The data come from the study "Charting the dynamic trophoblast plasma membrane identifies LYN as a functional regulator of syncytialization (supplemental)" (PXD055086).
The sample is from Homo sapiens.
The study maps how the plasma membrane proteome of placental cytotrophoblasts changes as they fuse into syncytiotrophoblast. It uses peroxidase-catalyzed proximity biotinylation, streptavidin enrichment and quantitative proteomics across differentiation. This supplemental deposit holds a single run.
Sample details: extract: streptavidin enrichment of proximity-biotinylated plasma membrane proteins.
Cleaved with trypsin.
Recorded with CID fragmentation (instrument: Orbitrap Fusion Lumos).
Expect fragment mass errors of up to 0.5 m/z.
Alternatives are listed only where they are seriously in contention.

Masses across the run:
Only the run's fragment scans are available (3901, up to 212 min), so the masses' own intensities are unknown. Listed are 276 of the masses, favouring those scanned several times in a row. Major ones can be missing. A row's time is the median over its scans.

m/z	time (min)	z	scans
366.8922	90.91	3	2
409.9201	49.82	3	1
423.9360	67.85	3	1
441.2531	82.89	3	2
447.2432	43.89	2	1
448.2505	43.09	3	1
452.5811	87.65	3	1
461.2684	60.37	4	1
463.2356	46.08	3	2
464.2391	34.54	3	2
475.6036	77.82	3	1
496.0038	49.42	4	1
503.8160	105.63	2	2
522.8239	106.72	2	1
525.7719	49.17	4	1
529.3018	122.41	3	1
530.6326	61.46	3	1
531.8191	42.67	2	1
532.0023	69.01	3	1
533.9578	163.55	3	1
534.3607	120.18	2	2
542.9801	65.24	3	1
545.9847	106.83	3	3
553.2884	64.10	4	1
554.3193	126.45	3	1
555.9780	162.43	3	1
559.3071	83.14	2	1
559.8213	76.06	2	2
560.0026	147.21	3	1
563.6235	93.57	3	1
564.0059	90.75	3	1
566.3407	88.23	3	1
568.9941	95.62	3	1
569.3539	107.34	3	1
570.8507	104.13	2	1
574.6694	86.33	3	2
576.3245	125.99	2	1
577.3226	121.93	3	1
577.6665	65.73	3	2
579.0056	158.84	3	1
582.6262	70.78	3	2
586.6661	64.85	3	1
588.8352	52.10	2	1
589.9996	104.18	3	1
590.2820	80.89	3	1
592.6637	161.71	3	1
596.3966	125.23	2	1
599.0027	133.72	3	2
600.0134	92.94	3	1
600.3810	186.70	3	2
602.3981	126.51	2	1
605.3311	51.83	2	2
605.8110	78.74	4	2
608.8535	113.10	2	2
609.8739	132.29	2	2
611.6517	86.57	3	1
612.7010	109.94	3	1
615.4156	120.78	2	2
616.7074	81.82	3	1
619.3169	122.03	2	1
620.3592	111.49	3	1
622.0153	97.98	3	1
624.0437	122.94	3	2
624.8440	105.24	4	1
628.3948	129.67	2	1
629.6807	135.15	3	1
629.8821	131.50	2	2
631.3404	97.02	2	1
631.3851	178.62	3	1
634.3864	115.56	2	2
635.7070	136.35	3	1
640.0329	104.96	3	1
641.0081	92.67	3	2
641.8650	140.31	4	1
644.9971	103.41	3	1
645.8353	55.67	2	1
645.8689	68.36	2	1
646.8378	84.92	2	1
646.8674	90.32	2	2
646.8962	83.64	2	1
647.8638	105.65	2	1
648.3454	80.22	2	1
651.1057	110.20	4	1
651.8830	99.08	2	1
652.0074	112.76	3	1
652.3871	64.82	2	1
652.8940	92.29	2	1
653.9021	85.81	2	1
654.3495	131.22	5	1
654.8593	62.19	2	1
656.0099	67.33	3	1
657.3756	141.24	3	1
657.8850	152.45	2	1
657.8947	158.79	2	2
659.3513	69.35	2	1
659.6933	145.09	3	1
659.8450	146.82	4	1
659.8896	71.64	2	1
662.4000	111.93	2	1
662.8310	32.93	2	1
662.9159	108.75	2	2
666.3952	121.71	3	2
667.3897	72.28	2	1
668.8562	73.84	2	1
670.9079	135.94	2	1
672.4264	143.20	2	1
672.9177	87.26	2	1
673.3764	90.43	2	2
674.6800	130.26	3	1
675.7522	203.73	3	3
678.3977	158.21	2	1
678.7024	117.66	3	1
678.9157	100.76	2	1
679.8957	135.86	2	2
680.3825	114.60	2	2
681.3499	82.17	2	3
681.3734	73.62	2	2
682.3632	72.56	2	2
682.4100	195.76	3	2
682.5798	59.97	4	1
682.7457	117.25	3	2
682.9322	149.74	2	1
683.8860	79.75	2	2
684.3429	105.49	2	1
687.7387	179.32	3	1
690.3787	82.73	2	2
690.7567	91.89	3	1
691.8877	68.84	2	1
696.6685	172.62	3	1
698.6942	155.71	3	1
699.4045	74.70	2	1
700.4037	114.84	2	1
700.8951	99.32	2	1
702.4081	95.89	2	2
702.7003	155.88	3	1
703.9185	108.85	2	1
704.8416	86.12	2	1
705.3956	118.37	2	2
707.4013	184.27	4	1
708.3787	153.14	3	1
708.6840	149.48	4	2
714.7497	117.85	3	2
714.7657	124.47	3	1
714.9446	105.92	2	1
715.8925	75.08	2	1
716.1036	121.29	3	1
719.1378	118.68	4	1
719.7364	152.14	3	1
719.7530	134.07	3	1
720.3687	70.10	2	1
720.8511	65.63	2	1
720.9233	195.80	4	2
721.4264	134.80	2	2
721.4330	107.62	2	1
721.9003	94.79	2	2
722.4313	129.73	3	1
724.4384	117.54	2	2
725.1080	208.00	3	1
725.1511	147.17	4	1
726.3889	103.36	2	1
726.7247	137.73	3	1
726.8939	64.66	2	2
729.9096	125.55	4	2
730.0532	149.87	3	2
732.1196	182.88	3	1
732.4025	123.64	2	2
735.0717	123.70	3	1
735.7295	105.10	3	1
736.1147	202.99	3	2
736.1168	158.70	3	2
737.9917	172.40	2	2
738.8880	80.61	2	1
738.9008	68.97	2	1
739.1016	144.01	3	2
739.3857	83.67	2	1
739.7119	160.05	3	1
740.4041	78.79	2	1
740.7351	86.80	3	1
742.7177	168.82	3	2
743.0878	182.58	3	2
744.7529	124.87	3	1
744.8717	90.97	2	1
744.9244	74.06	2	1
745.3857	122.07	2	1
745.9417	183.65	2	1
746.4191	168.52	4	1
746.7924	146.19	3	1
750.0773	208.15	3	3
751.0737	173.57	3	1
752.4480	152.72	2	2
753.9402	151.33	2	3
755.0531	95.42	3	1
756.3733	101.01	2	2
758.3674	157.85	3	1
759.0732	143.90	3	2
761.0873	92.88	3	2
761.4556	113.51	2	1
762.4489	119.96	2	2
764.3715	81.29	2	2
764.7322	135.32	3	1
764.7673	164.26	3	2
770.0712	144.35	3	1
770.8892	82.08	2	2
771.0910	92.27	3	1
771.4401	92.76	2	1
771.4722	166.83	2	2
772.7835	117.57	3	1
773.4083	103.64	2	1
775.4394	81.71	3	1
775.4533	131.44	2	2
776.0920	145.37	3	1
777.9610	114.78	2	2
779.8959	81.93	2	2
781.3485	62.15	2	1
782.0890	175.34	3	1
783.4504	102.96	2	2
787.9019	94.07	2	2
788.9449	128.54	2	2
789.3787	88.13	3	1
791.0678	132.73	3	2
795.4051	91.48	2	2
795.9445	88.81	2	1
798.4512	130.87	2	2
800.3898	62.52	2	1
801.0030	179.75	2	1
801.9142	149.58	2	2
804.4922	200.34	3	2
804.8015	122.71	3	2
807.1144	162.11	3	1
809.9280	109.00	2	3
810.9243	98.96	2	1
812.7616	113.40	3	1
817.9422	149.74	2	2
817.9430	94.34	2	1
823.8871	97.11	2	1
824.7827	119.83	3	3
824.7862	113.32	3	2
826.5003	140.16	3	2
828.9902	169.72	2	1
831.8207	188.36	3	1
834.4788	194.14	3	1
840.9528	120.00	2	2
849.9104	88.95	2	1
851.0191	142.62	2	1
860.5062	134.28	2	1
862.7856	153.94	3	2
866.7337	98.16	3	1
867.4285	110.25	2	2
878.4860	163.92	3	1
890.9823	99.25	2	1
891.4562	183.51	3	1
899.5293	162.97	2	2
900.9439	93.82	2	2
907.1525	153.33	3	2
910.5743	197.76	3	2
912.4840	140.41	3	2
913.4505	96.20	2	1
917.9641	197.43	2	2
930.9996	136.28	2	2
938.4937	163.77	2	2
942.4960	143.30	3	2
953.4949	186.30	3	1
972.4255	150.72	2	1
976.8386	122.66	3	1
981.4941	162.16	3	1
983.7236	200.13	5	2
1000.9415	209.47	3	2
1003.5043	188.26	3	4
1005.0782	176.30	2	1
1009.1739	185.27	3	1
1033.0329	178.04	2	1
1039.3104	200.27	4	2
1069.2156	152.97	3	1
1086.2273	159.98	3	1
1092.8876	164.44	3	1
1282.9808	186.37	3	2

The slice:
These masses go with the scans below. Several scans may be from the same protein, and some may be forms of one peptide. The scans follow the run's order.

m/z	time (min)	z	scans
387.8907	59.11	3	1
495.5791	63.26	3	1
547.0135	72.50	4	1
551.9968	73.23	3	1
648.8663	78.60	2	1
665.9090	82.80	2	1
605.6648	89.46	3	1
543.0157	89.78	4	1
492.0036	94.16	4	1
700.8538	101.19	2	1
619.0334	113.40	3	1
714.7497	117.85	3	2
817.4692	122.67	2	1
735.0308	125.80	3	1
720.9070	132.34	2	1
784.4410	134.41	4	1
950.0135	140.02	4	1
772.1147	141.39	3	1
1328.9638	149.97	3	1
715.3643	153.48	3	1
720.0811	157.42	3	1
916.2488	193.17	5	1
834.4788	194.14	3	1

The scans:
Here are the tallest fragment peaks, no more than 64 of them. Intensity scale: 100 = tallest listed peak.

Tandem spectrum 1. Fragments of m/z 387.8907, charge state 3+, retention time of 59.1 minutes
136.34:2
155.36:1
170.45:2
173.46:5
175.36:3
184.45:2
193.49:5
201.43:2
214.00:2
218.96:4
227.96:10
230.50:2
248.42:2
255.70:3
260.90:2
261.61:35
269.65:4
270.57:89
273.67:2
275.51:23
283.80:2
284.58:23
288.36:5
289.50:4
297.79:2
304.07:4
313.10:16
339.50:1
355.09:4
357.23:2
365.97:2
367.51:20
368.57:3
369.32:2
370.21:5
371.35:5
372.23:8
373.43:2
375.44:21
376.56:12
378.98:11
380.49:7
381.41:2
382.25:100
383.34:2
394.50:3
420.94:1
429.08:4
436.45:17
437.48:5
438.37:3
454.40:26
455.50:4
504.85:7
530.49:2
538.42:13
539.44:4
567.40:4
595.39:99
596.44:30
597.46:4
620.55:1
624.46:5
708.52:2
Assignments:
y1: 175.36
y2: 288.36
y3: 375.44
y4: 538.42
y5: 595.39
y6: 708.52
b2: 454.40
b2++: 227.96
b3: 567.40
b3++: 284.58
b4: 624.46
b4++: 313.10
b5++: 394.50
b2-H2O: 436.45
precursor-H2O+++: 382.25
b2-H2O 13C: 437.48
b2 13C: 455.50
y5 13C: 596.44
Call: [TMT6plex]-HSIGYSIR, confident
From: Cadherin-5 (CDH5, P33151)

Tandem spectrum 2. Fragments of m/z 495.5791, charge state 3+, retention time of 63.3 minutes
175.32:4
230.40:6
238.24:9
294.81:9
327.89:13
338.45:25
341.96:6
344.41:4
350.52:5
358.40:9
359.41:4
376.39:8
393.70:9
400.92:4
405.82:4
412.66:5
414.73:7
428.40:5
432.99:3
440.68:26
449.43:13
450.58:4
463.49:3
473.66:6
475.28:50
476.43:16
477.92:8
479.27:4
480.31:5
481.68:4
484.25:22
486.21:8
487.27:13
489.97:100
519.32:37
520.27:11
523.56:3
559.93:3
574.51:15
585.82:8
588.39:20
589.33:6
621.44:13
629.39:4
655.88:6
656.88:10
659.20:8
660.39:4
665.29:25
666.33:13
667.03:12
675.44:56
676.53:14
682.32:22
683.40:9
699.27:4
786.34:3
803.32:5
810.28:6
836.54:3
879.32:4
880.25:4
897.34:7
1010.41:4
Assignments:
y1: 175.32
y3: 475.28
y3++: 238.24
y4: 588.39
y4++: 294.81
y5: 675.44
y5++: 338.45
y8+++: 376.39
b2: 519.32
b3: 682.32
b4++: 405.82
b5: 897.34
b5++: 449.43
b6: 1010.41
b7++: 574.51
b8++: 655.88
precursor-H2O+++: 489.97
y3 13C: 476.43
b2 13C: 520.27
y4 13C: 589.33
y5 13C: 676.53
b3 13C: 683.40
Call: [TMT6plex]-EC[Carbamidomethyl]YQSLHYR, confident
From: Suppressyn (ERVH48-1, M5A8F1)

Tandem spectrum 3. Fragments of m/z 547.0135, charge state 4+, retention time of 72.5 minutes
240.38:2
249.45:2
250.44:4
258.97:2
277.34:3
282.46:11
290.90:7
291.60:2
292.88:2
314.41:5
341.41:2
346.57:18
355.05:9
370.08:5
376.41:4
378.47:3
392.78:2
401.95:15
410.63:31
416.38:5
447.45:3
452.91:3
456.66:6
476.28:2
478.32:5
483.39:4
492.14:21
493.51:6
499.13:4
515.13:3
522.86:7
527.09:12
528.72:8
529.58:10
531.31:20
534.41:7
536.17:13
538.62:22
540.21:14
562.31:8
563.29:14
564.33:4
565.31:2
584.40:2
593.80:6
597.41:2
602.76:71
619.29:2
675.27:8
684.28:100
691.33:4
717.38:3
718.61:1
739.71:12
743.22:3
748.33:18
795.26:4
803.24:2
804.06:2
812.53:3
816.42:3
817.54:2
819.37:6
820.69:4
Assignments:
y7++: 478.32
y8++: 528.72
y9++: 602.76
y9+++: 401.95
y10++: 684.28
y11++: 748.33
b2: 416.38
b3: 563.29
b4: 691.33
b5: 819.37
b11++: 816.42
b3 13C: 564.33
Call: [TMT6plex]-GEM[Oxidation]QQYFTYHTHIER, confident
From: Suppressyn (ERVH48-1, M5A8F1)

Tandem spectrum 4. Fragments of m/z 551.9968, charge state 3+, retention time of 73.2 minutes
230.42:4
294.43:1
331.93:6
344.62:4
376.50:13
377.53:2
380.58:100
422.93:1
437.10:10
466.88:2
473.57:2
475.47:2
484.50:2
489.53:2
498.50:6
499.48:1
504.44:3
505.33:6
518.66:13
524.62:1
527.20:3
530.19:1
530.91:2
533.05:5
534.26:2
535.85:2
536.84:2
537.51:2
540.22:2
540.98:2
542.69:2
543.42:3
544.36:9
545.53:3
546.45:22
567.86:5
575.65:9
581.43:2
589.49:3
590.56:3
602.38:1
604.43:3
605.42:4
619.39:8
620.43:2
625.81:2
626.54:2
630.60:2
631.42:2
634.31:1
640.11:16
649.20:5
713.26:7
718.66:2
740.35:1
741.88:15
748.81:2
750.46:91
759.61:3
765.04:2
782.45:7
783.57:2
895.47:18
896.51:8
Assignments:
y2: 505.33
y3: 619.39
y4: 782.45
y5: 895.47
b3: 759.61
b3++: 380.58
b4++: 437.10
b5++: 518.66
b6++: 575.65
b7++: 640.11
y3 13C: 620.43
y4 13C: 783.57
y5 13C: 896.51
Call: [TMT6plex]-K[TMT6plex]GDIYNEK[TMT6plex], confident
From: Cadherin-5 (CDH5, P33151)

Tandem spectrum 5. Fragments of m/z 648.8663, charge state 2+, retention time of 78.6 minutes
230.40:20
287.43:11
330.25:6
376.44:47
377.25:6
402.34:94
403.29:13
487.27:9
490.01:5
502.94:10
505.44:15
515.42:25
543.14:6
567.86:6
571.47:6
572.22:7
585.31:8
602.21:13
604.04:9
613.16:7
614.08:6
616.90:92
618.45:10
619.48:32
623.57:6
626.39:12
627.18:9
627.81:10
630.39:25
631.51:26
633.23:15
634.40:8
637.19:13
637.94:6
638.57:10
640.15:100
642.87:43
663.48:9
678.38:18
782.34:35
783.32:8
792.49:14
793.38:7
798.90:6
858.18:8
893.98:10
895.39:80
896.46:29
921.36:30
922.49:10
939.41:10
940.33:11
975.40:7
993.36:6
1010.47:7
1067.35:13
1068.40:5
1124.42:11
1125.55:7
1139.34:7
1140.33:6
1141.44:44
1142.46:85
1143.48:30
Relative to scan 4, this peptide measures about 357.25 Da lighter. Recurring here: scan 4's y2, y3, y4 and y5. Moved by the same mass: scan 4's b3 to 402.34 (b2 here).
Assignments:
y1: 376.44
y2: 505.44
y3: 619.48
y4: 782.34
y5: 895.39
y6: 1010.47
b1: 287.43
b2: 402.34
b3: 515.42
b4: 678.38
b5: 792.49
b6: 921.36
a3 or y2-H2O: 487.27
precursor-H2O++: 640.15
y1 13C: 377.25
b2 13C: 403.29
y4 13C: 783.32
b5 13C: 793.38
y5 13C: 896.46
b6 13C: 922.49
Call: [TMT6plex]-GDIYNEK[TMT6plex], confident
From: Cadherin-5 (CDH5, P33151) (or a close relative)

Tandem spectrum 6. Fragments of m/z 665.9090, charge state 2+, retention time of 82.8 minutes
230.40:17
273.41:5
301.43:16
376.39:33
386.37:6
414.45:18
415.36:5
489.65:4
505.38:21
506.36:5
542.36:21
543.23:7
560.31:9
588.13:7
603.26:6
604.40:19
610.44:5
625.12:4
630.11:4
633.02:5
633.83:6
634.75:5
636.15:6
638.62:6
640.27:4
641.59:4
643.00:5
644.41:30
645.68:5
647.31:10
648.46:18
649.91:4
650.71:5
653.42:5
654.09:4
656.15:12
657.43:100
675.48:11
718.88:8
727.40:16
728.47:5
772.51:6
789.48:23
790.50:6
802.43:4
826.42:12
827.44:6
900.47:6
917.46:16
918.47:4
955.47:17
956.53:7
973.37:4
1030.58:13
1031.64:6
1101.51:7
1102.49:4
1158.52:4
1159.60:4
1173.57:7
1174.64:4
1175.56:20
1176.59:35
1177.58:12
Assignments:
y1: 376.39
y2: 505.38
y3: 604.40
y4: 675.48
y5: 789.48
y6: 917.46
y7: 1030.58
b1: 301.43
b2: 414.45
b3: 542.36
b5: 727.40
b6: 826.42
b7: 955.47
y5-NH3: 772.51
y6-NH3: 900.47
b2 13C: 415.36
y2 13C: 506.36
b3 13C: 543.23
b5 13C: 728.47
y5 13C: 790.50
b6 13C: 827.44
y6 13C: 918.47
b7 13C: 956.53
y7 13C: 1031.64
Call: [TMT6plex]-ALQNAVEK[TMT6plex], confident
From: Hepatitis A virus cellular receptor 1 (HAVCR1, Q96D42)

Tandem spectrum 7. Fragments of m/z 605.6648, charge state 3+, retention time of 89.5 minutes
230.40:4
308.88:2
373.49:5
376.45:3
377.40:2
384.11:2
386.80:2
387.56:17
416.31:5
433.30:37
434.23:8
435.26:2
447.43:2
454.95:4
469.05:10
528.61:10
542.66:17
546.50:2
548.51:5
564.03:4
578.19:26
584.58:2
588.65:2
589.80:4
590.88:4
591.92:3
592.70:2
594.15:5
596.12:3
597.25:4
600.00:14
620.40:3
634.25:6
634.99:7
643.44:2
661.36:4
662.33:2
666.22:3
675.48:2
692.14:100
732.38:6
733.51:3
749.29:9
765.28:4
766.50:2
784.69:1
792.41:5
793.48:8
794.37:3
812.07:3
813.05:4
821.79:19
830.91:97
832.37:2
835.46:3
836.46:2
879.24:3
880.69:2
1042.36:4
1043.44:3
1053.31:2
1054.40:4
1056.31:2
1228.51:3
Assignments:
y4: 433.30
y6: 661.36
y7: 732.38
b3++: 387.56
b4++: 469.05
b5++: 542.66
b6++: 578.19
b8++: 692.14
b9++: 749.29
b10++: 792.41
y4-NH3: 416.31
precursor-H2O+++: 600.00
y4 13C: 434.23
y6 13C: 662.33
y7 13C: 733.51
Call: [TMT6plex]-GK[TMT6plex]EYFAIDNSGR, confident
From: Cadherin-5 (CDH5, P33151)

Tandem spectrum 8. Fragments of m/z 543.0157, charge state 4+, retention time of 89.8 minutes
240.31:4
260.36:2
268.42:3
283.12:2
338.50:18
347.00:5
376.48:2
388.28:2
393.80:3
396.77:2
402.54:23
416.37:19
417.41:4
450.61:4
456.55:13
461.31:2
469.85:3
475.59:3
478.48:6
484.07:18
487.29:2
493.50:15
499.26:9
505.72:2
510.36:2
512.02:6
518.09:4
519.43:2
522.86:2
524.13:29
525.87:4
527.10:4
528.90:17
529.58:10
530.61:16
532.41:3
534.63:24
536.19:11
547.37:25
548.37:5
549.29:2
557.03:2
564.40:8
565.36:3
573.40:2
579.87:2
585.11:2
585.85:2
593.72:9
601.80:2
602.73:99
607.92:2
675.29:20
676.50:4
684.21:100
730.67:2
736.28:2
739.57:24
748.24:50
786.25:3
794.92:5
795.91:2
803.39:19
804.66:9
Relative to scan 3, the neutral mass is about 15.99 Da lighter. Recurring here: scan 3's b2, y7++, y8++, y9++, y10++ and y11++. Shifted by that mass: that scan's b3 to 547.37, b4 to 675.29, b5 to 803.39.
Assignments:
y7++: 478.48
y8++: 528.90
y9++: 602.73
y10++: 684.21
y10+++: 456.55
y11++: 748.24
y11+++: 499.26
b2: 416.37
b3: 547.37
b4: 675.29
b5: 803.39
a2: 388.28
Call: [TMT6plex]-GEMQQYFTYHTHIER, confident
From: Suppressyn (ERVH48-1, M5A8F1)

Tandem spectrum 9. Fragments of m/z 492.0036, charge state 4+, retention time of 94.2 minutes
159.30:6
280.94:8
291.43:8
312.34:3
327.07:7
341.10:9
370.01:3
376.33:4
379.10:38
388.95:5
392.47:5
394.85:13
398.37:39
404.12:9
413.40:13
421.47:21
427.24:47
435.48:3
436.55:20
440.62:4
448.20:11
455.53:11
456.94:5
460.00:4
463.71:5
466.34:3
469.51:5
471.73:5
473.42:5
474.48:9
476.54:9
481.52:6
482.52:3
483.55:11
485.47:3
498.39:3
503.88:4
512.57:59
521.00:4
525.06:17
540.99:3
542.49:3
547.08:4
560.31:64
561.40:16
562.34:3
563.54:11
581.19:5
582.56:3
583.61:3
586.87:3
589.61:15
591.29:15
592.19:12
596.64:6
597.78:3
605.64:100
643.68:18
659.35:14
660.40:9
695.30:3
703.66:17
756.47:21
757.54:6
Assignments:
y2: 312.34
y3: 413.40
y4: 560.31
y5: 659.35
y6: 756.47
y6++: 379.10
y10++: 643.68
b2: 466.34
b4++: 341.10
b6++: 455.53
b7++: 512.57
b8++: 605.64
b10++: 703.66
y4 13C: 561.40
y6 13C: 757.54
Call: [TMT6plex]-VHDVNDNWPVFTHR, confident
From: Cadherin-5 (CDH5, P33151)

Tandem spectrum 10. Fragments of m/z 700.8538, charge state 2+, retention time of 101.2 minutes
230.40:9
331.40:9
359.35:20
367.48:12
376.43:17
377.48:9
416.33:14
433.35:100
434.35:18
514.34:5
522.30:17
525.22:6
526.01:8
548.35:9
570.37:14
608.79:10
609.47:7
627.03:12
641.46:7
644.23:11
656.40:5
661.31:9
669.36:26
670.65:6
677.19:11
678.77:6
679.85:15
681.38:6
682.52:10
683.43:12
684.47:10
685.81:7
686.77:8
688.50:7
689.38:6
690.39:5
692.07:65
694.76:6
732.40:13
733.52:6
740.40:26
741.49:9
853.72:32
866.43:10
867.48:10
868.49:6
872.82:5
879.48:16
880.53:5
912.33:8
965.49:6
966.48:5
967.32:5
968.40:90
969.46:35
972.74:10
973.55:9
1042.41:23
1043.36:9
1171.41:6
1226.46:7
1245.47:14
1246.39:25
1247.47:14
Relative to scan 7, the neutral mass is about 414.28 Da lighter. Recurring here: scan 7's y4, y6 and y7.
Assignments:
y4: 433.35
y5: 548.35
y6: 661.31
y7: 732.40
y8: 879.48
y9: 1042.41
b1: 359.35
b2: 522.30
b3: 669.36
b4: 740.40
b5: 853.72
b6: 968.40
b9: 1226.46
a3: 641.46
y6++ or a1: 331.40
precursor-H2O++: 692.07
y4 13C: 434.35
y7 13C: 733.52
b4 13C: 741.49
y8 13C: 880.53
b6 13C: 969.46
y9 13C: 1043.36
Call: [TMT6plex]-EYFAIDNSGR, confident
From: Cadherin-5 (CDH5, P33151)

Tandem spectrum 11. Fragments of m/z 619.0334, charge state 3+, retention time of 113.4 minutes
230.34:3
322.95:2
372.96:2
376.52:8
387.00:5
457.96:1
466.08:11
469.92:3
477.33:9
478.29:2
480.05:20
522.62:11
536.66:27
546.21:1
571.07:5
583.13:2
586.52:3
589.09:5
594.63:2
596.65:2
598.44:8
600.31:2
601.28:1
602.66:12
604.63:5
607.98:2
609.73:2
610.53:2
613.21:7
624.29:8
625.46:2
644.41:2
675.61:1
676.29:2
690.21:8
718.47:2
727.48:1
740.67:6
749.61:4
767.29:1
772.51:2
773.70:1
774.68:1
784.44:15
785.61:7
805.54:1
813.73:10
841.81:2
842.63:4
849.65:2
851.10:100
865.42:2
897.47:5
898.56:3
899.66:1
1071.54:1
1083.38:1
Assignments:
y2: 477.33
y3: 624.29
y4: 784.44
y5: 897.47
b2++: 322.95
b3++: 387.00
b4++: 480.05
b5++: 536.66
b7++: 690.21
b8++: 740.67
y2 13C: 478.29
y3 13C: 625.46
y4 13C: 785.61
y5 13C: 898.56
Call: [TMT6plex]-GK[TMT6plex]QWLC[Carbamidomethyl]FTK[TMT6plex], confident
From: Suppressyn (ERVH48-1, M5A8F1)

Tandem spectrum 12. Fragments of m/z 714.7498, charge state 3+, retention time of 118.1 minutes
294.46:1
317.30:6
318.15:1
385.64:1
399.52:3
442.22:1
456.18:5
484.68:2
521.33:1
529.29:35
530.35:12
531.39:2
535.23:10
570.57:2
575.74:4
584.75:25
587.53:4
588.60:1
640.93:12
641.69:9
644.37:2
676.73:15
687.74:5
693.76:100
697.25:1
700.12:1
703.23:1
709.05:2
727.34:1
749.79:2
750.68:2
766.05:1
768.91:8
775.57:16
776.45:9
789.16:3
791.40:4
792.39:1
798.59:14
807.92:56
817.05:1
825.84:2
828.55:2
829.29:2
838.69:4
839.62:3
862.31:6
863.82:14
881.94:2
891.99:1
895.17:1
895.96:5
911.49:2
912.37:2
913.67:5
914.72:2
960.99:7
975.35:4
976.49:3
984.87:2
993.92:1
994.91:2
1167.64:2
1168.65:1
Assignments:
y3: 317.30
y5: 529.29
y6: 644.37
y7: 791.40
y8: 862.31
y9: 975.35
b1: 587.53
b3++: 399.52
b6++: 535.23
b7++: 584.75
b8++: 640.93
b9++: 676.73
b11++: 807.92
b13++: 913.67
b11-H2O++: 798.59
precursor-H2O+++: 709.05
y5 13C: 530.35
b1 13C: 588.60
y7 13C: 792.39
Call: [TMT6plex]-K[TMT6plex]PLIGTVLAM[Oxidation]DPDAAR, confident
From: Cadherin-5 (CDH5, P33151)

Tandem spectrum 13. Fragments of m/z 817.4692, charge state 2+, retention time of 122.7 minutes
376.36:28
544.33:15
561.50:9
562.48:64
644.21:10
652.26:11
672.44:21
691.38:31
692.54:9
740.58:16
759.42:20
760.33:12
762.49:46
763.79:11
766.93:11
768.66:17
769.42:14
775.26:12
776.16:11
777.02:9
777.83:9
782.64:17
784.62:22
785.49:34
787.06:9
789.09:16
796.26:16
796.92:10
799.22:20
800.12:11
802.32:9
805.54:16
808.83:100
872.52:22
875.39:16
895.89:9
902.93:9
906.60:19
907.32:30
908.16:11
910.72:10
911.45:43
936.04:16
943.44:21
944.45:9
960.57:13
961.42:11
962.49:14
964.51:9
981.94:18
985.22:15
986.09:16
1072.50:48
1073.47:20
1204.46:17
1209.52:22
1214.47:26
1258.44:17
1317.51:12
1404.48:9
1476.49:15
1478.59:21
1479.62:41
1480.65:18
Assignments:
y1: 376.36
y2: 562.48
y3: 691.38
y4: 762.49
y5: 875.39
y6: 962.49
y8: 1204.46
b3: 544.33
b4: 672.44
b5: 759.42
b6: 872.52
b7: 943.44
b8: 1072.50
precursor-H2O++: 808.83
y3 13C: 692.54
b5 13C: 760.33
b7 13C: 944.45
b8 13C: 1073.47
Call: [TMT6plex]-SLNQSLAEWK[TMT6plex], confident
From: Sodium/potassium-transporting ATPase subunit beta-3 (ATP1B3, P54709)

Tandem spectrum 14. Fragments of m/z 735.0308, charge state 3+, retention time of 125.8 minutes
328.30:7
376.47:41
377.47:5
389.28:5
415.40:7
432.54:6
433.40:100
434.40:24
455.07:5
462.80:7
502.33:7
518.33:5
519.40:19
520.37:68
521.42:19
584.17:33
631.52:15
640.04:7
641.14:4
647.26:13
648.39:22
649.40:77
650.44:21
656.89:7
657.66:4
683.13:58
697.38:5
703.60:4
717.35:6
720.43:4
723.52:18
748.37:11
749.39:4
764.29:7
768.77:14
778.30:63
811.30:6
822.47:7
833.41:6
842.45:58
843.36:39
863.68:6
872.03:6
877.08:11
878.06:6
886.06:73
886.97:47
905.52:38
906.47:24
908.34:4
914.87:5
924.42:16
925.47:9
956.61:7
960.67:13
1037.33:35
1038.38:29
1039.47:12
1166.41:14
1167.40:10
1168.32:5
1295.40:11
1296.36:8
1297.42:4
Assignments:
y1: 376.47
y2: 433.40
y3: 520.37
y4: 649.40
y5: 748.37
y6: 908.34
b4: 697.38
b5: 811.30
b6: 924.42
b9: 1295.40
b9++: 648.39
b11++: 778.30
b12++: 842.45
b13++: 886.06
y3-H2O: 502.33
b11-H2O++: 768.77
b12-H2O++: 833.41
b13-H2O++: 877.08
b14-H2O++: 905.52
y7++ or b7++: 519.40
y8++ or b8++: 584.17
y9-H2O++ or y4-H2O: 631.52
y7 or b7: 1037.33
y8 or b8: 1166.41
y1 13C: 377.47
y2 13C: 434.40
y3 13C: 521.42
y4 13C: 650.44
y5 13C: 749.39
b6 13C: 925.47
b9 13C: 1296.36
Call: [TMT6plex]-SC[Carbamidomethyl]YGNLIEEC[Carbamidomethyl]VESGK[TMT6plex], confident
From: Suppressyn (ERVH48-1, M5A8F1)

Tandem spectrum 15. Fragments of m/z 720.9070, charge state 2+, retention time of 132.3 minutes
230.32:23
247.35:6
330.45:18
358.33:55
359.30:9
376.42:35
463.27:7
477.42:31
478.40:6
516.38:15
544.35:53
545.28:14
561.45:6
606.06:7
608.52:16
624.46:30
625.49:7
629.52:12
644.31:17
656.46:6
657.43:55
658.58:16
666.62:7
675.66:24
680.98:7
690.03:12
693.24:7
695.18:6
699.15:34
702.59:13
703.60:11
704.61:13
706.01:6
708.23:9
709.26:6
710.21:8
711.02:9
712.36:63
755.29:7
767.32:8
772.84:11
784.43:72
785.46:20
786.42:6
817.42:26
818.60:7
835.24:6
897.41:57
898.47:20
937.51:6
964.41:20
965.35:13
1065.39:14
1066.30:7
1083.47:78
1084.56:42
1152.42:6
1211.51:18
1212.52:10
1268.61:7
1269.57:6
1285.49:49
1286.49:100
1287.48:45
Compared with scan 11, this peptide measures about 414.28 Da lighter. The peaks in common include that scan's y2, y3, y4 and y5.
Assignments:
y1: 376.42
y2: 477.42
y3: 624.46
y4: 784.43
y5: 897.41
y6: 1083.47
b1: 358.33
b2: 544.35
b3: 657.43
b4: 817.42
b5: 964.41
b6: 1065.39
y4-NH3: 767.32
a1: 330.45
a2: 516.38
a3: 629.52
precursor-H2O++: 712.36
y2 13C: 478.40
b2 13C: 545.28
y3 13C: 625.49
b3 13C: 658.58
y4 13C: 785.46
b4 13C: 818.60
y5 13C: 898.47
b5 13C: 965.35
b6 13C: 1066.30
y6 13C: 1084.56
Call: [TMT6plex]-QWLC[Carbamidomethyl]FTK[TMT6plex], confident
From: Suppressyn (ERVH48-1, M5A8F1)

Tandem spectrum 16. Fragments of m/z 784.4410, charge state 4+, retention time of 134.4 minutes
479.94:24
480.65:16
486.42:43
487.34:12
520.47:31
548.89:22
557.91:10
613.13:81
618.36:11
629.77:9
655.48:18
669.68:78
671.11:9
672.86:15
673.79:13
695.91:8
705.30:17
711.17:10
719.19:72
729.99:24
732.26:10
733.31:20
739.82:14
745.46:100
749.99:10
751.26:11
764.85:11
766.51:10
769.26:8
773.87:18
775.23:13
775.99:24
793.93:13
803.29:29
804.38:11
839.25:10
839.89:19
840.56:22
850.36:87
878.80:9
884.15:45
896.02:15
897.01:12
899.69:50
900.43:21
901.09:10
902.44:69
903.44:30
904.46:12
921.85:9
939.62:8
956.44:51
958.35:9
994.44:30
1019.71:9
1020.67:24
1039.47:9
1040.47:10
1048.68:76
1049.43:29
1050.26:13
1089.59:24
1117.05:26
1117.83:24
Assignments:
y4: 486.42
y13++: 850.36
y14++: 899.69
y15++: 956.44
y17++: 1048.68
y18++: 1117.05
y18+++: 745.46
b3: 618.36
b4: 732.26
b5: 803.29
b6: 902.44
b7: 1039.47
b7++: 520.47
b8++: 548.89
b9++: 613.13
b10++: 669.68
b11++: 719.19
b14++: 896.02
b15++: 939.62
b20+++: 884.15
y4 13C: 487.34
b5 13C: 804.38
b6 13C: 903.44
Call: [TMT6plex]-VC[Carbamidomethyl]ENAVHGQLVLQISAIDK[TMT6plex]DITPR, confident
From: Cadherin-5 (CDH5, P33151)

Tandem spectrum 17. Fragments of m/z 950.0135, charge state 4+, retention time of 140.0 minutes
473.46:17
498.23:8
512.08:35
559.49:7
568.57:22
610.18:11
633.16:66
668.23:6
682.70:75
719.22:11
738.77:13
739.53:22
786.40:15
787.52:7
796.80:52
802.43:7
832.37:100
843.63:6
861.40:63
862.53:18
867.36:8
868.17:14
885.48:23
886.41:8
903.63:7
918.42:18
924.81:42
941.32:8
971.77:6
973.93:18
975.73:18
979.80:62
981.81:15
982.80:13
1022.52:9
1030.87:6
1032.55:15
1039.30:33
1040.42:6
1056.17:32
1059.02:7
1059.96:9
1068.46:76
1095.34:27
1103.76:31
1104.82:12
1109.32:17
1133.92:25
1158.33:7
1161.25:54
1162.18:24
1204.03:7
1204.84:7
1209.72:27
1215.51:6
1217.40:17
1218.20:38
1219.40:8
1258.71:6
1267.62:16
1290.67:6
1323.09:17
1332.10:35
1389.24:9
Assignments:
y2: 473.46
y5: 861.40
y6++: 610.18
y8++: 719.22
y12++: 924.81
y14++: 1039.30
y15++: 1103.76
y16++: 1161.25
y18++: 1267.62
y19++: 1332.10
y21+++: 971.77
b3: 559.49
b5: 786.40
b6: 885.48
b7: 1022.52
b7++: 512.08
b8++: 568.57
b9++: 633.16
b10++: 682.70
b12++: 796.80
b14++: 918.42
b15++: 975.73
b16++: 1032.55
b17++: 1068.46
b22+++: 979.80
y5-H2O: 843.63
b17-H2O++: 1059.02
b5 13C: 787.52
y5 13C: 862.53
b6 13C: 886.41
Call: [TMT6plex]-ESIVQVHIEVLDENDNAPEFAK[TMT6plex]PYQPK[TMT6plex], confident
From: Cadherin-5 (CDH5, P33151)

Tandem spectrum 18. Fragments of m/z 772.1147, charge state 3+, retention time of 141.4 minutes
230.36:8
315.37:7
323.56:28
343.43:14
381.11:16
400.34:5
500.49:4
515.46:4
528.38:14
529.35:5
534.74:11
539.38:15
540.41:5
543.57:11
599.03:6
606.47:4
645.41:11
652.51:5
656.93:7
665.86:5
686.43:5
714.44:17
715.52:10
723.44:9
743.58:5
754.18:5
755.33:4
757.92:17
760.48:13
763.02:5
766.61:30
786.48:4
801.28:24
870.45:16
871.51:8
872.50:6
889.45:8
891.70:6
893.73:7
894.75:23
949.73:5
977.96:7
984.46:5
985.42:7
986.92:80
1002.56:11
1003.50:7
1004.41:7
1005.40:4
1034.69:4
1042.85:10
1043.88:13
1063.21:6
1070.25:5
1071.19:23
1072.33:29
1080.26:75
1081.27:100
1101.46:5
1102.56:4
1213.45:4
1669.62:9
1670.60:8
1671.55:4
Assignments:
y3: 645.41
y3++: 323.56
y4: 760.48
y5: 889.45
y6: 1002.56
y9++: 665.86
y12++: 801.28
y15++: 986.92
b1: 343.43
b2: 400.34
b3: 528.38
b4: 714.44
b6: 870.45
b7: 984.46
b8++: 543.57
y8-H2O++: 606.47
a1: 315.37
a4: 686.43
b3 13C: 529.35
b4 13C: 715.52
y6 13C: 1003.50
Call: [TMT6plex]-IGQWGVNTQVLEDIK[TMT6plex]R, confident
From: Suppressyn (ERVH48-1, M5A8F1)

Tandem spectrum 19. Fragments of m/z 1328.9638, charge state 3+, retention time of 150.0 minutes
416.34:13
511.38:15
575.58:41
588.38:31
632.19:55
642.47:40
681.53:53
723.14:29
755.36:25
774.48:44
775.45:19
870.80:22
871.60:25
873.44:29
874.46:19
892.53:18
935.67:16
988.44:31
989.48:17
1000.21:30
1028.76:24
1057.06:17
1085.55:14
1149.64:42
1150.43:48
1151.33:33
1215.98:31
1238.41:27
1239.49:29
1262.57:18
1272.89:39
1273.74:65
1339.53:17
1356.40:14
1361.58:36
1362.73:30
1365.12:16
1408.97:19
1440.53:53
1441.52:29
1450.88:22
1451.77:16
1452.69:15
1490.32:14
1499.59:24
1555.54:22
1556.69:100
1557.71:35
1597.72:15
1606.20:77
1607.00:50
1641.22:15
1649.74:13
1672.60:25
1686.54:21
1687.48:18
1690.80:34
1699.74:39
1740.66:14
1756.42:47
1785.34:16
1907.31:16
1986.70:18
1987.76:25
Assignments:
y5: 588.38
y7: 774.48
y8: 873.44
y9: 988.44
y11: 1238.41
y12: 1339.53
y13: 1440.53
y14: 1555.54
y15: 1686.54
y19: 1986.70
y30++: 1672.60
y32++: 1785.34
b2: 416.34
b4: 642.47
b5: 755.36
b6: 892.53
b7++: 511.38
b8: 1149.64
b8++: 575.58
b9: 1262.57
b9++: 632.19
b10: 1361.58
b10++: 681.53
b13: 1740.66
b13++: 870.80
b14++: 935.67
b15++: 1000.21
b16++: 1028.76
b17++: 1057.06
b18++: 1085.55
b19++: 1150.43
b20++: 1215.98
b21++: 1272.89
b25++: 1499.59
b26++: 1556.69
b27++: 1606.20
b28++: 1649.74
b29++: 1699.74
b23-H2O++: 1365.12
b25-H2O++: 1490.32
b28-NH3++ or b28-H2O++: 1641.22
y7 13C: 775.45
y9 13C: 989.48
b10 13C: 1362.73
y13 13C: 1441.52
y15 13C: 1687.48
y19 13C: 1987.76
Call: [TMT6plex]-SVPEIHEQLVTYDEEGGGEMDTTSYDVSVLNSVR, confident
From: Cadherin-5 (CDH5, P33151)

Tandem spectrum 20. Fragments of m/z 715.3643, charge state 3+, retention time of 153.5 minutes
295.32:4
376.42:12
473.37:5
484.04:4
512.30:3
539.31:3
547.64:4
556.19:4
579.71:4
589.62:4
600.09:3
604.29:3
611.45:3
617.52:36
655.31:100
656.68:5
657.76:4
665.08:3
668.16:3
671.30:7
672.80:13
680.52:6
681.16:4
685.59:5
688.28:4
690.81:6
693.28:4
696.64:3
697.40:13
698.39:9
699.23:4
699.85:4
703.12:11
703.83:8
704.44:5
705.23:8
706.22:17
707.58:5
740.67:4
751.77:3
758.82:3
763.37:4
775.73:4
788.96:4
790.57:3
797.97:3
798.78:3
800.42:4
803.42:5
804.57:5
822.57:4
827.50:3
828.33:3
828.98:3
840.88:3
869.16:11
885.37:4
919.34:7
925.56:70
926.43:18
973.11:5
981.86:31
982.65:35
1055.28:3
Assignments:
y7: 919.34
y11++: 671.30
b5: 803.42
b13++: 869.16
b14++: 925.56
b15++: 981.86
Call: [TMT6plex]-M[Oxidation]LAELYGSDPREELLY, confident
From: Cadherin-5 (CDH5, P33151)

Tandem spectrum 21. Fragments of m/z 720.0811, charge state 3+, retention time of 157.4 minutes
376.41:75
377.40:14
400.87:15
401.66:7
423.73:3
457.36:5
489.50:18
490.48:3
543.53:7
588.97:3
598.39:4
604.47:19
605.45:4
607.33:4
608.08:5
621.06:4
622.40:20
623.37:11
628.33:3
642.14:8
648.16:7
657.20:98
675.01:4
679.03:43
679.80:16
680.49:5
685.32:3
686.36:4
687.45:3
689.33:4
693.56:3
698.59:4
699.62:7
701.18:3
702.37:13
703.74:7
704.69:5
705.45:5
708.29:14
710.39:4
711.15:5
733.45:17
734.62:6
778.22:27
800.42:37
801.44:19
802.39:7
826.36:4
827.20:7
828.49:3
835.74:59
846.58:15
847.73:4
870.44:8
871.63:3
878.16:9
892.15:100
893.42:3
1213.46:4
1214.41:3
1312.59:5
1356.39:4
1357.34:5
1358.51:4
Compared with scan 18, this peptide measures about 156.10 Da lighter. Shared peaks include scan 18's b6 and b8++. Moved by the same mass: that scan's y3 to 489.50 (y2 here), y4 to 604.47 (y3 here), y5 to 733.45 (y4 here), y6 to 846.58 (y5 here).
Assignments:
y1: 376.41
y2: 489.50
y3: 604.47
y4: 733.45
y5: 846.58
b6: 870.44
b8++: 543.53
b10++: 657.20
b12++: 778.22
b13++: 835.74
b14++: 892.15
y5-H2O: 828.49
y1 13C: 377.40
y2 13C: 490.48
y3 13C: 605.45
y4 13C: 734.62
y5 13C: 847.73
b6 13C: 871.63
Call: [TMT6plex]-IGQWGVNTQVLEDIK[TMT6plex], confident
From: Suppressyn (ERVH48-1, M5A8F1)

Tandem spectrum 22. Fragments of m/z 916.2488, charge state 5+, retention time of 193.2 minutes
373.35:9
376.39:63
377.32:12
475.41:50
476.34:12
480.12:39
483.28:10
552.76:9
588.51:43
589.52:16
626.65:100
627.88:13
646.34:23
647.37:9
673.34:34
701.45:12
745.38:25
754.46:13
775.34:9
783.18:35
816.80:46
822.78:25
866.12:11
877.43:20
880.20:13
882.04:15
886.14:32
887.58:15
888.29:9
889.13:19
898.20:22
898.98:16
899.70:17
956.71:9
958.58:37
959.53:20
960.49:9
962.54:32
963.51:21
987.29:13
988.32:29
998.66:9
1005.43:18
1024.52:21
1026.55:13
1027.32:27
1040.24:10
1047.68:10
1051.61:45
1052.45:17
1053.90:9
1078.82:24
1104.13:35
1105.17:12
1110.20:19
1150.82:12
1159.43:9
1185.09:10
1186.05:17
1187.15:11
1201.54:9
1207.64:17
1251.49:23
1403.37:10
Assignments:
y1: 376.39
y2: 475.41
y3: 588.51
y4: 701.45
y6: 958.58
y6++: 480.12
y10++: 673.34
y11++: 754.46
y12++: 783.18
y15++: 962.54
y18++: 1150.82
b3: 483.28
b4: 646.34
b5: 745.38
b9: 1251.49
y1 13C: 377.32
y2 13C: 476.34
y3 13C: 589.52
b4 13C: 647.37
y6 13C: 959.53
Call: [TMT6plex]-GPVYVAC[Carbamidomethyl]QFPISLLQAC[Carbamidomethyl]SGM[Oxidation]NDPDFGYSQGNPC[Carbamidomethyl]ILVK[TMT6plex], probable
From: Sodium/potassium-transporting ATPase subunit beta-3 (ATP1B3, P54709)

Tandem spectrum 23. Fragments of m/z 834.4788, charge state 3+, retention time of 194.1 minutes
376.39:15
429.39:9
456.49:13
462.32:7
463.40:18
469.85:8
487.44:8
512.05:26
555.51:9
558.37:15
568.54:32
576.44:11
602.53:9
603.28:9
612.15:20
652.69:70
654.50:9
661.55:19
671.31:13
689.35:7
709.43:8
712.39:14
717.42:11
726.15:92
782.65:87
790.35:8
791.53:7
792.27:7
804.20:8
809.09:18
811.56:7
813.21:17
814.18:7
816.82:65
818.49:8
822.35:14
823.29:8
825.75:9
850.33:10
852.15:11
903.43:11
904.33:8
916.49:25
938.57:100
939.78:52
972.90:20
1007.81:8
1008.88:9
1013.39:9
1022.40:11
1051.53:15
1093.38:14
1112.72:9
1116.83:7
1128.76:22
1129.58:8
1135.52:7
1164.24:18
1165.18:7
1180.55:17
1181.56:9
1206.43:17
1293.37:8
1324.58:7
Assignments:
y4: 487.44
y5: 558.37
y6: 671.31
y9: 938.57
y9++: 469.85
y10: 1051.53
y11: 1180.55
y15++: 790.35
y16++: 818.49
b5: 712.39
b8++: 462.32
b9: 1022.40
b10: 1135.52
b10++: 568.54
b11++: 612.15
b12++: 661.55
b13++: 726.15
b14++: 782.65
b17++: 916.49
b18++: 972.90
b21++: 1128.76
b22++: 1164.24
b6-NH3: 792.27
b12-H2O++: 652.69
y11 13C: 1181.56
Call: [TMT6plex]-AAPENPGGVLSVELPGLLAQLAR, confident
From: Isoform 2 of Extended synaptotagmin-2 (ESYT2, A0FGR8-2)

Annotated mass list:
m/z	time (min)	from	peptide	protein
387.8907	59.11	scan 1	[TMT6plex]-HSIGYSIR	CDH5
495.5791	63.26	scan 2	[TMT6plex]-EC[Carbamidomethyl]YQSLHYR	ERVH48-1
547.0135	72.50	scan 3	[TMT6plex]-GEM[Oxidation]QQYFTYHTHIER	ERVH48-1
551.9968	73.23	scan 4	[TMT6plex]-K[TMT6plex]GDIYNEK[TMT6plex]	CDH5
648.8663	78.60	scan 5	[TMT6plex]-GDIYNEK[TMT6plex]	CDH5 (or a close relative)
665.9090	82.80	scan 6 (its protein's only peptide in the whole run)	[TMT6plex]-ALQNAVEK[TMT6plex]	HAVCR1 (rests on one peptide)
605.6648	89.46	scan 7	[TMT6plex]-GK[TMT6plex]EYFAIDNSGR	CDH5
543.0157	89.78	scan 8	[TMT6plex]-GEMQQYFTYHTHIER	ERVH48-1
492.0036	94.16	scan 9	[TMT6plex]-VHDVNDNWPVFTHR	CDH5
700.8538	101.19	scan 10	[TMT6plex]-EYFAIDNSGR	CDH5
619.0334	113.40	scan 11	[TMT6plex]-GK[TMT6plex]QWLC[Carbamidomethyl]FTK[TMT6plex]	ERVH48-1
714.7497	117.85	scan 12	[TMT6plex]-K[TMT6plex]PLIGTVLAM[Oxidation]DPDAAR	CDH5
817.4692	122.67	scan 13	[TMT6plex]-SLNQSLAEWK[TMT6plex]	ATP1B3
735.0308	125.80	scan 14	[TMT6plex]-SC[Carbamidomethyl]YGNLIEEC[Carbamidomethyl]VESGK[TMT6plex]	ERVH48-1
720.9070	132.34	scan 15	[TMT6plex]-QWLC[Carbamidomethyl]FTK[TMT6plex]	ERVH48-1
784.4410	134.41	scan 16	[TMT6plex]-VC[Carbamidomethyl]ENAVHGQLVLQISAIDK[TMT6plex]DITPR	CDH5
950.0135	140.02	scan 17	[TMT6plex]-ESIVQVHIEVLDENDNAPEFAK[TMT6plex]PYQPK[TMT6plex]	CDH5
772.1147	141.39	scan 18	[TMT6plex]-IGQWGVNTQVLEDIK[TMT6plex]R	ERVH48-1
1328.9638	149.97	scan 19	[TMT6plex]-SVPEIHEQLVTYDEEGGGEMDTTSYDVSVLNSVR	CDH5
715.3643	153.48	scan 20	[TMT6plex]-M[Oxidation]LAELYGSDPREELLY	CDH5
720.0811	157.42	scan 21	[TMT6plex]-IGQWGVNTQVLEDIK[TMT6plex]	ERVH48-1
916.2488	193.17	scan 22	[TMT6plex]-GPVYVAC[Carbamidomethyl]QFPISLLQAC[Carbamidomethyl]SGM[Oxidation]NDPDFGYSQGNPC[Carbamidomethyl]ILVK[TMT6plex]	ATP1B3
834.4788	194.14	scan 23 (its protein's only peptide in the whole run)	[TMT6plex]-AAPENPGGVLSVELPGLLAQLAR	ESYT2 (rests on one peptide)

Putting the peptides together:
- Scans 1, 4, 5, 7, 9, 10, 12, 16, 17, 19 and 20: 11 peptides of Cadherin-5 (CDH5, P33151). These scans cover residues 141-154, 196-207, 387-410, 424-431, 460-510, 634-667 and 769-784 of its 784 residues. 1 of the peptides could also come from a close relative.
- Scans 2, 3, 8, 11, 14, 15, 18 and 21: 7 peptides of Suppressyn (ERVH48-1, M5A8F1). These scans cover residues 46-84 and 106-130 of its 160 residues.
- Scans 13 and 22: 2 peptides of Sodium/potassium-transporting ATPase subunit beta-3 (ATP1B3, P54709). These scans cover residues 8-17 and 138-174 of its 279 residues.